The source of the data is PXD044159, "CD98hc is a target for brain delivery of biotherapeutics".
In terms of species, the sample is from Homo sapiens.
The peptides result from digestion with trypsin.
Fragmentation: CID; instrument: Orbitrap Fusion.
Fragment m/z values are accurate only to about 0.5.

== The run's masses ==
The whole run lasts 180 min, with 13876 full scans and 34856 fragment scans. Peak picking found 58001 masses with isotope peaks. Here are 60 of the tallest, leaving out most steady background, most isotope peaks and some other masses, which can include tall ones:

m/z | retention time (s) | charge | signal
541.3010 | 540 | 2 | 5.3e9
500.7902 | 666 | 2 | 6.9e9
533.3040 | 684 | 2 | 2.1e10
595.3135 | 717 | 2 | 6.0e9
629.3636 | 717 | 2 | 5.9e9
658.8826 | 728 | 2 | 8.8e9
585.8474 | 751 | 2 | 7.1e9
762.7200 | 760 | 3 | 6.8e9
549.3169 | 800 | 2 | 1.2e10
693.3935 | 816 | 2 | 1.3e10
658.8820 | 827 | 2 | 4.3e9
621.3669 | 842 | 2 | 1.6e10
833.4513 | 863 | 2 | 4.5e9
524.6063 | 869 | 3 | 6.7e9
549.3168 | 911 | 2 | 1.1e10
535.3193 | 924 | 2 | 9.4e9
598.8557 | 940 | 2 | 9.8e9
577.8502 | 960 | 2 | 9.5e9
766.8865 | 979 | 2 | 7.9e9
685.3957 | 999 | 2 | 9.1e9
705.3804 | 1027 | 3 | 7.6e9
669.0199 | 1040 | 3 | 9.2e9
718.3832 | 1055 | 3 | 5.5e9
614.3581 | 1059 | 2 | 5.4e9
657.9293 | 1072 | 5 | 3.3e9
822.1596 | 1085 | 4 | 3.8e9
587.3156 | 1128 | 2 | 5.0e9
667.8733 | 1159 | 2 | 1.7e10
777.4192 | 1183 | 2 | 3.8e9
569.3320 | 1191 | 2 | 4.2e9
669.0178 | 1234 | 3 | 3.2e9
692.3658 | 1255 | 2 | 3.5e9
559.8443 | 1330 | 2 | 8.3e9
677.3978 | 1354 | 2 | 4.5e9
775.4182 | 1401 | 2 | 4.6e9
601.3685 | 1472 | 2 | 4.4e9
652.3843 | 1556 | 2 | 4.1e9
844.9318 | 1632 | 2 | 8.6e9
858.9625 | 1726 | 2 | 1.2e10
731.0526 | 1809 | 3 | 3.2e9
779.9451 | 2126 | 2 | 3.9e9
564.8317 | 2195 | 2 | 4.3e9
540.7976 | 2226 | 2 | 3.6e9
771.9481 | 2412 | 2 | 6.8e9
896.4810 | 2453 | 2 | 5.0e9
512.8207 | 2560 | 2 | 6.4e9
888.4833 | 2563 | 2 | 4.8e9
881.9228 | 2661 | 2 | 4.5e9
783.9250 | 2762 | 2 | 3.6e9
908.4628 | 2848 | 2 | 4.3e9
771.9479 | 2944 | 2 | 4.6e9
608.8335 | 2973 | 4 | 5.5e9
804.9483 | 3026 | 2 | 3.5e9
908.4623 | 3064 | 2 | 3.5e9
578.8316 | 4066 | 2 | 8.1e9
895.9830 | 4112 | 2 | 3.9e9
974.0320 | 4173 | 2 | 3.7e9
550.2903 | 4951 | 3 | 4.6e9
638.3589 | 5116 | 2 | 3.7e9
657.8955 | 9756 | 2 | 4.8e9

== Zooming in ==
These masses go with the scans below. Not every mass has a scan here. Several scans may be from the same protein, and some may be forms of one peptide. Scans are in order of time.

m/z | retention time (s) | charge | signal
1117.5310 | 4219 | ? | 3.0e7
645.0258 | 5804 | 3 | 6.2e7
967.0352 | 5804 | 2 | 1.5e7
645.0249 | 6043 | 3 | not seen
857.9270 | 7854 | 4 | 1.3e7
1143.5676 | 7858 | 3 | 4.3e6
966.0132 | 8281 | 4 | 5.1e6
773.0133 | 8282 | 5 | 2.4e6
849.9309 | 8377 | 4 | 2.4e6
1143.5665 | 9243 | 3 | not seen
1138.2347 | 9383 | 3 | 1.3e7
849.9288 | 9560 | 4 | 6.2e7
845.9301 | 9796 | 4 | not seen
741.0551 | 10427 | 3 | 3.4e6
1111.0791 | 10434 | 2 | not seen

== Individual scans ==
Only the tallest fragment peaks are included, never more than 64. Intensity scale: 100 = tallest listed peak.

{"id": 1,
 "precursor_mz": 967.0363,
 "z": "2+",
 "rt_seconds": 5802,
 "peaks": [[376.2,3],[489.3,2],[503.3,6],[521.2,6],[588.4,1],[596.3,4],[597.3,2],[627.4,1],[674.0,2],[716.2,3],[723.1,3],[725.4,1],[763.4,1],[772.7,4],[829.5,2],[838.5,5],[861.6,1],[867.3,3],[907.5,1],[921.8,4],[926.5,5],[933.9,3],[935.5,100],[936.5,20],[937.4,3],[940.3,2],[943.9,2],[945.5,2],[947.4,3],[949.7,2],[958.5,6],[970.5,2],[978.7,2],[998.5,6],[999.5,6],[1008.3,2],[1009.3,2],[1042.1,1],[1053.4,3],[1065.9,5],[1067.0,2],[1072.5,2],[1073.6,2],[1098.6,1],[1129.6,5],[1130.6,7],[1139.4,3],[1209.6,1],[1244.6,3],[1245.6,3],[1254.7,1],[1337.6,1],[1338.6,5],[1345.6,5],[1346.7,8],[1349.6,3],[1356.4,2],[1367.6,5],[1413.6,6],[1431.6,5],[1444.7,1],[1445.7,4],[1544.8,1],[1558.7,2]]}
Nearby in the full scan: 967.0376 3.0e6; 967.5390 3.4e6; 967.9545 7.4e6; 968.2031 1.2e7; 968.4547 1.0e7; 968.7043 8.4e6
Putative peptide: YLIVVTDGHPLEGYK[TMT6plex]
Probability correct: 0.99
Other contenders: none found
Protein: Collagen alpha-1(VI) chain (COL6A1, P12109)
Fragment annotation: y1 at 376.2, y2-H2O at 521.2, b5 at 588.4, y3 at 596.3, y3 13C at 597.3, y11^2 at 723.1, y4 at 725.4, y5 at 838.5, y6 at 935.5, y6 13C at 936.5, b9 at 998.5, y8 at 1129.6, y9 at 1244.6, y10 at 1345.6

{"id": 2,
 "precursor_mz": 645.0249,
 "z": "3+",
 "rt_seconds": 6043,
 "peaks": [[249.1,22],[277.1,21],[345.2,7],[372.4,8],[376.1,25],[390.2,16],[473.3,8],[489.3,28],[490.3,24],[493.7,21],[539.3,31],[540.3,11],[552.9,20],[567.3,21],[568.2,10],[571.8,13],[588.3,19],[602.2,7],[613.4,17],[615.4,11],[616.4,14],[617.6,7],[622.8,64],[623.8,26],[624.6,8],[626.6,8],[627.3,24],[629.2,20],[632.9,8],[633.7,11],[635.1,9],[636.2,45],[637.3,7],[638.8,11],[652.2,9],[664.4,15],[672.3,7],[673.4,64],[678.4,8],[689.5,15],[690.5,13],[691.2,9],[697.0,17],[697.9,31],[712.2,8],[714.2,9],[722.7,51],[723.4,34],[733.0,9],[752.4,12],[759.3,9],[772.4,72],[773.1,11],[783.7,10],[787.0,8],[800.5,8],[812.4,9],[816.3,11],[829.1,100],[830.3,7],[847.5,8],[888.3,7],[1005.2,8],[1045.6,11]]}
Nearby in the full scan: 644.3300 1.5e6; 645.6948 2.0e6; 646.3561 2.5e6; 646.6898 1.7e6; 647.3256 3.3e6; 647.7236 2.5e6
The same neutral mass as scan 1, at another charge, but 4 min later. Recurring here: scan 1's b5, y1 and y11^2.
Putative peptide: YLIVVTDGHPLEGYK[TMT6plex]
Probability correct: 0.99
Other contenders: none found
Protein: Collagen alpha-1(VI) chain (COL6A1, P12109)
Fragment annotation: a2 at 249.1, b2 at 277.1, b6^2 at 345.2, y1 at 376.1, b3 at 390.2, b4 at 489.3, y2 at 539.3, y2 13C at 540.3, b5 at 588.3, y9^2 at 622.8, y10-H2O^2 at 664.4, y10^2 at 673.4, b6 at 689.5, b13^2 at 697.9, y11^2 at 722.7, y12^2 at 772.4, y13^2 at 829.1

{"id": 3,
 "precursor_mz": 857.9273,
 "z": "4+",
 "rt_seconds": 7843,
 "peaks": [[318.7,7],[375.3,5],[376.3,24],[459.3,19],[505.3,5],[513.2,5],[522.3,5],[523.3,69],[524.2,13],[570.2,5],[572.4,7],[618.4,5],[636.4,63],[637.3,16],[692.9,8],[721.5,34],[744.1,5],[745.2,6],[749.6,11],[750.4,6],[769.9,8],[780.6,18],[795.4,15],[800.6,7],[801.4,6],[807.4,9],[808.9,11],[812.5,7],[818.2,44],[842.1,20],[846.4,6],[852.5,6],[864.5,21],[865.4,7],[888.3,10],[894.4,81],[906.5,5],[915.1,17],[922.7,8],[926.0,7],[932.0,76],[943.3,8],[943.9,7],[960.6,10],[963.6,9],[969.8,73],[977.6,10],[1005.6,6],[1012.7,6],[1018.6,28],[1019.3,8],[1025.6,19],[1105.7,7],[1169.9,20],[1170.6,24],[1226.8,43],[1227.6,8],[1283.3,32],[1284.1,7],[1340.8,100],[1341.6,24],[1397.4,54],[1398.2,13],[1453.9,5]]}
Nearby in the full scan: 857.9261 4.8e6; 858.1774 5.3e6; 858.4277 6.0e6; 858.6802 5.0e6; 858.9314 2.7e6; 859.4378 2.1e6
Putative peptide: [TMT6plex]-GPEGPQGPP[Oxidation]GHQGPP[Oxidation]GPDEC[Carbamidomethyl]EILDIIM[Oxidation]K[TMT6plex]
Probability correct: 0.55
Other contenders: [TMT6plex]-GPEGPQGPP[Oxidation]GHQGPPGP[Oxidation]DEC[Carbamidomethyl]EILDIIM[Oxidation]K[TMT6plex] (0.10); other (0.35)
Protein: Collagen alpha-1(VI) chain (COL6A1, P12109), if the peptide is right
Fragment annotation (top candidate): y3^2 at 318.7, y4^2 at 375.3, y1 at 376.3, y2-H2O at 505.3, b3 at 513.2, y2 at 523.3, y2 13C at 524.2, b4 at 570.2, y3-H2O at 618.4, y3 at 636.4, y3 13C at 637.3, b12^2 at 692.9, b13^2 at 721.5, y4 at 749.6, b14^2 at 769.9, b6 at 795.4, y11^2 at 812.5, b7 at 852.5, y5 at 864.5, y5 13C at 865.4, b17-H2O^2 at 894.4, y6-NH3 or b18^2 at 960.6, y6 at 977.6, b19^2 at 1025.6, b20^2 at 1105.7, b21^2 at 1169.9, b22^2 at 1226.8, b23^2 at 1283.3, b24^2 at 1340.8, b25^2 at 1397.4, b26^2 at 1453.9

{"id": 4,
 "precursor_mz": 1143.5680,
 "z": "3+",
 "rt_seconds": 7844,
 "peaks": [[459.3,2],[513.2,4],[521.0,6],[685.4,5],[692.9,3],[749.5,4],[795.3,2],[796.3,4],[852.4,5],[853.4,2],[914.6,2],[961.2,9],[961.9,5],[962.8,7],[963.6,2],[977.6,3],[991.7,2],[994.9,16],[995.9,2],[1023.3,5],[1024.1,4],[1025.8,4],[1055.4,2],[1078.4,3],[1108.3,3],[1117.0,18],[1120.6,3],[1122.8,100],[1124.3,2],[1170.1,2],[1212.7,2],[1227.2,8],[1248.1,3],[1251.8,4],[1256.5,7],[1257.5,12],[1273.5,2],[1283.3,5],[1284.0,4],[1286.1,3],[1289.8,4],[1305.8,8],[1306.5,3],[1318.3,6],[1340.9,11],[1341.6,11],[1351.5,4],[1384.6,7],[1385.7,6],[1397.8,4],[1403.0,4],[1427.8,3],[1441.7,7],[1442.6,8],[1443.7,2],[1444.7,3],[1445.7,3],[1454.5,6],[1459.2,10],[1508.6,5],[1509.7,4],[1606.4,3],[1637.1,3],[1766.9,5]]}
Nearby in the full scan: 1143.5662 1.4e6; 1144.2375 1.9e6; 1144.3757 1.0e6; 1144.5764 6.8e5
Putative peptide: [TMT6plex]-GPEGPQGPP[Oxidation]GHQGPP[Oxidation]GPDEC[Carbamidomethyl]EILDIIM[Oxidation]K[TMT6plex]
Probability correct: 0.35
Other contenders: other (0.65)
Protein: Collagen alpha-1(VI) chain (COL6A1, P12109), if the peptide is right
Fragment annotation: b3 at 513.2, b12^2 at 692.9, y4 at 749.5, b6 at 795.3, b7 at 852.4, b7 13C at 853.4, b18^2 at 961.2, y6 at 977.6, y15^2 at 994.9, b21^2 at 1170.1, b11 at 1256.5, b23^2 at 1283.3, b24^2 at 1340.9, b12 at 1384.6, b12 13C at 1385.7, b13 at 1441.7, b26-H2O^2 at 1444.7, y25^2 at 1459.2

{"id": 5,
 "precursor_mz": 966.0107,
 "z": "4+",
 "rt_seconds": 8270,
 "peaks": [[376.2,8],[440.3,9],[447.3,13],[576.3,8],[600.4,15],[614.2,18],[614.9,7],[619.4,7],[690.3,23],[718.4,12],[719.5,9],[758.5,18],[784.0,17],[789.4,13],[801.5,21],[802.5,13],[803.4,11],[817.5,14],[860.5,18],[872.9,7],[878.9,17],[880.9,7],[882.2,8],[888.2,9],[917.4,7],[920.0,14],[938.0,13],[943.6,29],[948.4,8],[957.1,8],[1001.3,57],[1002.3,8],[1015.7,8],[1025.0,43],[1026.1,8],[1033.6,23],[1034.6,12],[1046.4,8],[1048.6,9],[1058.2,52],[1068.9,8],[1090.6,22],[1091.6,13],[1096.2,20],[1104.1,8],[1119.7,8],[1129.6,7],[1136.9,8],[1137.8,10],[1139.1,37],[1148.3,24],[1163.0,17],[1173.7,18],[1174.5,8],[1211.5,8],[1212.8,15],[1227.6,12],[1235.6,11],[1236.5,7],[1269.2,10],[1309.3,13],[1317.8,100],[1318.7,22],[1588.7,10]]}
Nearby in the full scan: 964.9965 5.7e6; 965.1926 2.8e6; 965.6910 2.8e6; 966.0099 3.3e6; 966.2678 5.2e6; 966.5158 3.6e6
Putative peptide: [TMT6plex]-YLIVVTDGHPLEGYK[TMT6plex]EPC[Carbamidomethyl]GGLEDAVNEAK[TMT6plex]
Probability correct: 0.99
Other contenders: none found
Protein: Collagen alpha-1(VI) chain (COL6A1, P12109)
Fragment annotation: y1 at 376.2, y2 at 447.3, y3 at 576.3, b9^2 at 614.2, b3 at 619.4, y4 at 690.3, b4 at 718.4, b16^3 at 758.5, b12^2 at 784.0, y5 at 789.4, b5 at 817.5, y6 at 860.5, y20^3 at 878.9, b20^3 at 882.2, b21^3 at 920.0, y22^3 at 943.6, b23^3 at 1001.3, b7-H2O or y24^3 at 1015.7, b24^3 at 1025.0, b7 at 1033.6, b7 13C at 1034.6, y25^3 at 1048.6, b25^3 at 1058.2, b8 at 1090.6, b8 13C at 1091.6, b26^3 at 1096.2, y16^2 at 1119.7, b27^3 or y17-H2O^2 at 1139.1, y17^2 at 1148.3, y18^2 at 1212.8, b9 at 1227.6, y19^2 at 1269.2, y20^2 at 1317.8, y13 at 1588.7

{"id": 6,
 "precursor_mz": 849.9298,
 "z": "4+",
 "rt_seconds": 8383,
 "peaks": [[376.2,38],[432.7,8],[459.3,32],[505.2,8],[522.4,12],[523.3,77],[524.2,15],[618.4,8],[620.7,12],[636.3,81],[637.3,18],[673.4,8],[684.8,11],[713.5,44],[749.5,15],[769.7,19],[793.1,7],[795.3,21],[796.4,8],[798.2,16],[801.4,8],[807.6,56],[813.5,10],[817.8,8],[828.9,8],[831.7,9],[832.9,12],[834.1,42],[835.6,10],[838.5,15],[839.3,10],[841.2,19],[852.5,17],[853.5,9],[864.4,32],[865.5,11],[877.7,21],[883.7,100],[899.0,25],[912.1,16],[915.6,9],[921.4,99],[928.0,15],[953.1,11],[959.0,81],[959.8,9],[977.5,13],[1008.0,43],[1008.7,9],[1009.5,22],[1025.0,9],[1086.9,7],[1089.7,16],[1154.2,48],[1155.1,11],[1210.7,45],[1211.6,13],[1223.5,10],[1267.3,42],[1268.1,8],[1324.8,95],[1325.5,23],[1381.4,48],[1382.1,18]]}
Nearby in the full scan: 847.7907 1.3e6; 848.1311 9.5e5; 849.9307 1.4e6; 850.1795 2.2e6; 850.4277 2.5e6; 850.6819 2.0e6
Putative peptide: [TMT6plex]-GPEGPQGPPGHQGPPGPDEC[Carbamidomethyl]EILDIIM[Oxidation]K[TMT6plex]
Probability correct: 0.99
Other contenders: none found
Protein: Collagen alpha-1(VI) chain (COL6A1, P12109)
Fragment annotation: y1 at 376.2, y5^2 at 432.7, y2-H2O at 505.2, y2 at 523.3, y2 13C at 524.2, y3-H2O at 618.4, b11^2 at 620.7, y3 at 636.3, y3 13C at 637.3, b12^2 at 684.8, b13^2 at 713.5, y4 at 749.5, b6 at 795.3, b6 13C at 796.4, b15-H2O^2 at 801.4, b7 at 852.5, b7 13C at 853.5, y5 at 864.4, y5 13C at 865.5, y6 at 977.5, b19^2 at 1009.5, b20^2 at 1089.7, b21^2 at 1154.2, b22^2 at 1210.7, b11-NH3 at 1223.5, b23^2 at 1267.3, b24^2 at 1324.8, b25^2 at 1381.4

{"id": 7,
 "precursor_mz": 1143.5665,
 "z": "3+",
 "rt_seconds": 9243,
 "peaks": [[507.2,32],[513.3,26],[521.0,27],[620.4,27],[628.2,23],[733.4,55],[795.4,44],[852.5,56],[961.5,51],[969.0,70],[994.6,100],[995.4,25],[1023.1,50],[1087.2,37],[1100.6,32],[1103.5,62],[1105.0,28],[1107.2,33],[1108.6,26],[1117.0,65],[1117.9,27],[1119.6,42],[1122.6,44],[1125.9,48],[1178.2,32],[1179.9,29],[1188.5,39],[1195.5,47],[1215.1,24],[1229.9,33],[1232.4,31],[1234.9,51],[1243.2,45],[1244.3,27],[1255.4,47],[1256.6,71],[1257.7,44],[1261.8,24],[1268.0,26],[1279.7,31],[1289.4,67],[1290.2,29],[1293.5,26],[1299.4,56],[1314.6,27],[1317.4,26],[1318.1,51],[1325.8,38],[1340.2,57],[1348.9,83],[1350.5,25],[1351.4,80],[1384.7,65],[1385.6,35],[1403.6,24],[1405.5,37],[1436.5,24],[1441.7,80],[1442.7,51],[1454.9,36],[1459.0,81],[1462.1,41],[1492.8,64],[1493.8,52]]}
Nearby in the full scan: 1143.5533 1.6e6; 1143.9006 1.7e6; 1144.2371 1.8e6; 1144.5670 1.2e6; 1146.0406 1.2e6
Putative peptide: [TMT6plex]-GPEGPQGPP[Oxidation]GHQGP[Oxidation]P[Oxidation]GPDEC[Carbamidomethyl]EILDIIMK[TMT6plex]
Probability correct: 0.15
Other contenders: [TMT6plex]-GPEGPQGPP[Oxidation]GHQGPP[Oxidation]GP[Oxidation]DEC[Carbamidomethyl]EILDIIMK[TMT6plex] (0.15); other (0.70)
Protein: Collagen alpha-1(VI) chain (COL6A1, P12109), if the peptide is right
Fragment annotation (top candidate): y2 at 507.2, b3 at 513.3, y3 at 620.4, y4 at 733.4, b6 at 795.4, b7 at 852.5, y6 at 961.5, b18^2 at 969.0, y15^2 at 994.6, y16^2 at 1023.1, y17^2 at 1087.2, b20-NH3^2 or b20-H2O^2 at 1105.0, b10 at 1119.6, b21^2 at 1178.2, b22^2 at 1234.9, b11 at 1256.6, b11 13C at 1257.7, y21^2 at 1289.4, y22^2 at 1318.1, b24^2 at 1348.9, b12 at 1384.7, b12 13C at 1385.6, b25^2 at 1405.5, b13 at 1441.7, b13 13C at 1442.7, y25^2 at 1459.0, b26^2 at 1462.1, y10 at 1492.8, y10 13C at 1493.8

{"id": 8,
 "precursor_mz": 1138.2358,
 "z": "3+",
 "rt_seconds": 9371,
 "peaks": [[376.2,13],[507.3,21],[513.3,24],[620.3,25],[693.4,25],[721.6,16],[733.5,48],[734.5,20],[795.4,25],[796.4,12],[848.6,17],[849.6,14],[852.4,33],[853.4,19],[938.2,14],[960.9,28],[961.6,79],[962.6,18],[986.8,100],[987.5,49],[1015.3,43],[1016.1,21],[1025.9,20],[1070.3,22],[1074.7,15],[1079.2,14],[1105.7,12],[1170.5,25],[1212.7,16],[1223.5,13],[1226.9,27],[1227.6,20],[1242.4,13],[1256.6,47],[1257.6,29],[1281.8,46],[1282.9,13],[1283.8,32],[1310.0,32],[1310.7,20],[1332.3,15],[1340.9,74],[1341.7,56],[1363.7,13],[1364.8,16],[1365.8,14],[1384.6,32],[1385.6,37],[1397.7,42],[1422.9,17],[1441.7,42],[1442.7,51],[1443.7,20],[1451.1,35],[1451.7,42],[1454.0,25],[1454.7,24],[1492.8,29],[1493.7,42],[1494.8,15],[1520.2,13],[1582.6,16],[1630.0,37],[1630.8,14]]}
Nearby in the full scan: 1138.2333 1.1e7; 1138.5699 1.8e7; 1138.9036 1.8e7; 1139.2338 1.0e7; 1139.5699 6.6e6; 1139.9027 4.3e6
Compared with scan 6, the neutral mass is about 16.00 Da heavier. Shared peaks include scan 6's b6, b7 and y1. Moved by the same mass, divided by the ion's charge: scan 6's b13^2 to 721.6.
Putative peptide: [TMT6plex]-GPEGPQGPP[Oxidation]GHQGPP[Oxidation]GPDEC[Carbamidomethyl]EILDIIMK[TMT6plex]
Probability correct: 0.65
Other contenders: other (0.35)
Protein: Collagen alpha-1(VI) chain (COL6A1, P12109), if the peptide is right
Fragment annotation: y1 at 376.2, y2 at 507.3, b3 at 513.3, y3 at 620.3, b13^2 at 721.6, y4 at 733.5, y4 13C at 734.5, b6 at 795.4, b6 13C at 796.4, y5 at 848.6, b7 at 852.4, b7 13C at 853.4, y14^2 at 938.2, b18^2 at 960.9, y6 at 961.6, y6 13C at 962.6, y15^2 at 986.8, y16^2 at 1015.3, b19^2 at 1025.9, y7 at 1074.7, y17^2 at 1079.2, b20^2 at 1105.7, b21^2 at 1170.5, y20-H2O^2 at 1223.5, b22^2 at 1226.9, b11 at 1256.6, b11 13C at 1257.6, y22^2 at 1310.0, b24^2 at 1340.9, y9 at 1363.7, y23-H2O^2 at 1364.8, b12 at 1384.6, b13 at 1441.7, y25^2 at 1451.1, b26^2 at 1454.0, y10 at 1492.8

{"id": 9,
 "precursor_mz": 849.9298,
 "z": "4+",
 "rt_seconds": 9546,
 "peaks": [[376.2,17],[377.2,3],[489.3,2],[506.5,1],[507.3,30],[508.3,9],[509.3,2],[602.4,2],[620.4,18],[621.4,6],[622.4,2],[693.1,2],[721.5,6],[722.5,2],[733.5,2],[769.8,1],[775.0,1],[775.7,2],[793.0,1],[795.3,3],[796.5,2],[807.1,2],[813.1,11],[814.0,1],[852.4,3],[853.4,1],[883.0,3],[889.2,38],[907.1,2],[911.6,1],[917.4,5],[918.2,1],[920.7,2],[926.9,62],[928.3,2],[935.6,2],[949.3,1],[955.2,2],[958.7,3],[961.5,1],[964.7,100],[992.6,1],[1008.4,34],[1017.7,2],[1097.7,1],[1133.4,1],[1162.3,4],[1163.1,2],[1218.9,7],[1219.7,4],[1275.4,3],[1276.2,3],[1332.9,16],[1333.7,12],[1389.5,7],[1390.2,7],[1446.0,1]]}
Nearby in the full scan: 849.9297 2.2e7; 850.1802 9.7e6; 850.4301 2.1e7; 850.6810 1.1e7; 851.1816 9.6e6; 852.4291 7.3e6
The same precursor as scan 6, but 19 min later. A modification may sit on another residue here, which would move the fragments between the two sites. Shared peaks include that scan's b6, b7 and y1.
Putative peptide: [TMT6plex]-GPEGPQGPP[Oxidation]GHQGPPGPDEC[Carbamidomethyl]EILDIIMK[TMT6plex]
Probability correct: 0.65
Other contenders: other (0.35)
Protein: Collagen alpha-1(VI) chain (COL6A1, P12109), if the peptide is right
Fragment annotation: y1 at 376.2, y1 13C at 377.2, y2 at 507.3, y2 13C at 508.3, y3 at 620.4, y3 13C at 621.4, b13^2 at 721.5, b6 at 795.3, b6 13C at 796.5, b7 at 852.4, b7 13C at 853.4, b19-H2O^2 at 1008.4, b21^2 at 1162.3, b23^2 at 1275.4, b24^2 at 1332.9, b25^2 at 1389.5

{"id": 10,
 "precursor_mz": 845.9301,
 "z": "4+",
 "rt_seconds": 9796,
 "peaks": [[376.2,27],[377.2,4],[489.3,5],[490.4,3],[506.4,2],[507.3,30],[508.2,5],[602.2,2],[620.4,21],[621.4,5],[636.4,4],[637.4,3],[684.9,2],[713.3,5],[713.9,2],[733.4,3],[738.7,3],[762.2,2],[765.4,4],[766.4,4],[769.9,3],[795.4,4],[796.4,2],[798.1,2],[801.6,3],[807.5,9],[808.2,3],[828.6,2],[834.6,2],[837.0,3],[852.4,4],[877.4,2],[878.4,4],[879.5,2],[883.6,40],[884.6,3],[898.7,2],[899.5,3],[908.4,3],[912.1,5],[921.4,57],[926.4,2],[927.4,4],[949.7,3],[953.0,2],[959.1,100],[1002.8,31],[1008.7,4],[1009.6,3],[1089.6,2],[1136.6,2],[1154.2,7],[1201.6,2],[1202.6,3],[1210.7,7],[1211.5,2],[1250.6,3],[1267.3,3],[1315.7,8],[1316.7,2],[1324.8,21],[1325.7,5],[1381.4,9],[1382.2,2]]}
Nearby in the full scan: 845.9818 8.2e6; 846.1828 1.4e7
Against scan 6, this peptide measures about 16.00 Da lighter. The peaks in common include that scan's b6, b7, b20^2, b22^2, b24^2, b25^2 and y1. Moved by the same mass: scan 6's y2 to 507.3, y3 to 620.4, y4 to 733.4.
Putative peptide: [TMT6plex]-GPEGPQGPPGHQGPPGPDEC[Carbamidomethyl]EILDIIMK[TMT6plex]
Probability correct: 0.99
Other contenders: none found
Protein: Collagen alpha-1(VI) chain (COL6A1, P12109)
Fragment annotation: y1 at 376.2, y1 13C at 377.2, y2-H2O at 489.3, y2 at 507.3, y2 13C at 508.2, y3 at 620.4, y3 13C at 621.4, y4 at 733.4, b6 at 795.4, b6 13C at 796.4, b7 at 852.4, b20^2 at 1089.6, b22^2 at 1210.7, b24^2 at 1324.8, b25^2 at 1381.4

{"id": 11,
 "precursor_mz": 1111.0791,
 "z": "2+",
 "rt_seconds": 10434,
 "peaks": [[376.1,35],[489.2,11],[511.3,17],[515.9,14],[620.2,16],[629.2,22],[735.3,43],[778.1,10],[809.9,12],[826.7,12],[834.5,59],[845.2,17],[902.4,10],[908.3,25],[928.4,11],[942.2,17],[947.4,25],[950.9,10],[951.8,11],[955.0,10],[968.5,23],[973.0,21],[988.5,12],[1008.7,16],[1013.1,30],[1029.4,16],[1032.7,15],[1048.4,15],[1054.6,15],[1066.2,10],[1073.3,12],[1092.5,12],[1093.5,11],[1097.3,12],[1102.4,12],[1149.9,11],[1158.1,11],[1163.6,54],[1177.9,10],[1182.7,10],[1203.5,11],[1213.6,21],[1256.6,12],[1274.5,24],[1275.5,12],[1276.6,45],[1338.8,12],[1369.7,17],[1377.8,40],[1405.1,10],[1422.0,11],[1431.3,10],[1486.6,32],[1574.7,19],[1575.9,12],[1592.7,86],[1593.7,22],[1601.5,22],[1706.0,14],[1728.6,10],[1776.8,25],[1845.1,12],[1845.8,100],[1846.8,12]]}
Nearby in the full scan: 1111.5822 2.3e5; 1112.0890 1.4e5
Putative peptide: DAEEAISQTIDTIVDMIK[TMT6plex]
Probability correct: 0.99
Other contenders: none found
Protein: Collagen alpha-1(VI) chain (COL6A1, P12109)
Fragment annotation: y1 at 376.1, y2 at 489.2, y3 at 620.2, b6 at 629.2, y4 at 735.3, y5 at 834.5, y6 at 947.4, y7 at 1048.4, y8 at 1163.6, b12 at 1274.5, b12 13C at 1275.5, y9 at 1276.6, y10 at 1377.8, b14 at 1486.6, y12-H2O at 1574.7, y12-H2O 13C at 1575.9, y12 at 1592.7, y12 13C at 1593.7, b15 at 1601.5, y13 at 1706.0, y14 at 1776.8, b17 at 1845.8, b17 13C at 1846.8

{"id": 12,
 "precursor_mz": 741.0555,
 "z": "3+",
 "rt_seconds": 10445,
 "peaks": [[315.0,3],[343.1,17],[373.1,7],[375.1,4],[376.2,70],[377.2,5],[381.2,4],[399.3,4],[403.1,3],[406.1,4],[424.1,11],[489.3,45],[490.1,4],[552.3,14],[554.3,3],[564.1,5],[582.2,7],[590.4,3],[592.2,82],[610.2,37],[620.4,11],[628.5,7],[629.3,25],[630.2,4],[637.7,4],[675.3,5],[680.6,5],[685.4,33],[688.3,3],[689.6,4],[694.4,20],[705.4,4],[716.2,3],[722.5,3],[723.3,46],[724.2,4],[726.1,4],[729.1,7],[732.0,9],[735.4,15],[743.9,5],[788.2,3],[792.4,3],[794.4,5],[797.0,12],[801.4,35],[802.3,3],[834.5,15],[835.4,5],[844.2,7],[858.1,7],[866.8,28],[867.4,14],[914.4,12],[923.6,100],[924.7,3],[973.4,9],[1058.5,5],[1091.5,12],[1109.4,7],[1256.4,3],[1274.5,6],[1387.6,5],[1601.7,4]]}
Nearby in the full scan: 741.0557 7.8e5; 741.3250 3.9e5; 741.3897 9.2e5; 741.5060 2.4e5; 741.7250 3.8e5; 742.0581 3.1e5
Same neutral mass as scan 11, at another charge and at about the same time. Recurring here: that scan's b6, b12, b15, y1, y2, y3, y4 and y5.
Putative peptide: DAEEAISQTIDTIVDMIK[TMT6plex]
Probability correct: 0.99
Other contenders: none found
Protein: Collagen alpha-1(VI) chain (COL6A1, P12109)
Fragment annotation: y1 at 376.2, y1 13C at 377.2, y2 at 489.3, y2 13C at 490.1, y8^2 at 582.2, y3 at 620.4, b6 at 629.3, b6 13C at 630.2, b12^2 at 637.7, b13-H2O^2 at 685.4, a7 at 688.3, y10^2 at 689.6, b13^2 at 694.4, b7 at 716.2, y4 at 735.4, b14^2 at 743.9, b15-H2O^2 at 792.4, y12^2 at 797.0, b15^2 at 801.4, y5 at 834.5, y5 13C at 835.4, b16^2 at 866.8, b17-H2O^2 at 914.4, b17^2 at 923.6, b10 at 1058.5, b12 at 1274.5, b13 at 1387.6, b15 at 1601.7

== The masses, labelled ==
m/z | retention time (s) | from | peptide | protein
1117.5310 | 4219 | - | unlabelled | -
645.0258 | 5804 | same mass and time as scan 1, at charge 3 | YLIVVTDGHPLEGYK[TMT6plex] | COL6A1
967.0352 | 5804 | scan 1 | YLIVVTDGHPLEGYK[TMT6plex] | COL6A1
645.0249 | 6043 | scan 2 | YLIVVTDGHPLEGYK[TMT6plex] | COL6A1
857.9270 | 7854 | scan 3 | [TMT6plex]-GPEGPQGPP[Oxidation]GHQGPP[Oxidation]GPDEC[Carbamidomethyl]EILDIIM[Oxidation]K[TMT6plex] (uncertain) | COL6A1, if the peptide is right
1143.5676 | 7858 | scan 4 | [TMT6plex]-GPEGPQGPP[Oxidation]GHQGPP[Oxidation]GPDEC[Carbamidomethyl]EILDIIM[Oxidation]K[TMT6plex] (only a guess) | COL6A1, if the peptide is right
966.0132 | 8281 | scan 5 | [TMT6plex]-YLIVVTDGHPLEGYK[TMT6plex]EPC[Carbamidomethyl]GGLEDAVNEAK[TMT6plex] | COL6A1
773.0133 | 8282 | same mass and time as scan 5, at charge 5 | [TMT6plex]-YLIVVTDGHPLEGYK[TMT6plex]EPC[Carbamidomethyl]GGLEDAVNEAK[TMT6plex] | COL6A1
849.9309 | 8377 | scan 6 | [TMT6plex]-GPEGPQGPPGHQGPPGPDEC[Carbamidomethyl]EILDIIM[Oxidation]K[TMT6plex] | COL6A1
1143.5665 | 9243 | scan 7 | [TMT6plex]-GPEGPQGPP[Oxidation]GHQGP[Oxidation]P[Oxidation]GPDEC[Carbamidomethyl]EILDIIMK[TMT6plex] (only a guess) | COL6A1, if the peptide is right
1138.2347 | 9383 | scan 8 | [TMT6plex]-GPEGPQGPP[Oxidation]GHQGPP[Oxidation]GPDEC[Carbamidomethyl]EILDIIMK[TMT6plex] (uncertain) | COL6A1, if the peptide is right
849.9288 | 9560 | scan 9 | [TMT6plex]-GPEGPQGPP[Oxidation]GHQGPPGPDEC[Carbamidomethyl]EILDIIMK[TMT6plex] (uncertain) | COL6A1, if the peptide is right
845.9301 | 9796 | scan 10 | [TMT6plex]-GPEGPQGPPGHQGPPGPDEC[Carbamidomethyl]EILDIIMK[TMT6plex] | COL6A1
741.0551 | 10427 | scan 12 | DAEEAISQTIDTIVDMIK[TMT6plex] | COL6A1
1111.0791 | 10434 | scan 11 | DAEEAISQTIDTIVDMIK[TMT6plex] | COL6A1

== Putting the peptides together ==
- Scans 1, 2, 5, 6, 10, 11 and 12: 4 peptides of Collagen alpha-1(VI) chain (COL6A1, P12109). These scans cover residues 152-180, 223-240 and 575-602 of its 1028 residues. Scans 3, 4, 7, 8 and 9 may belong here too.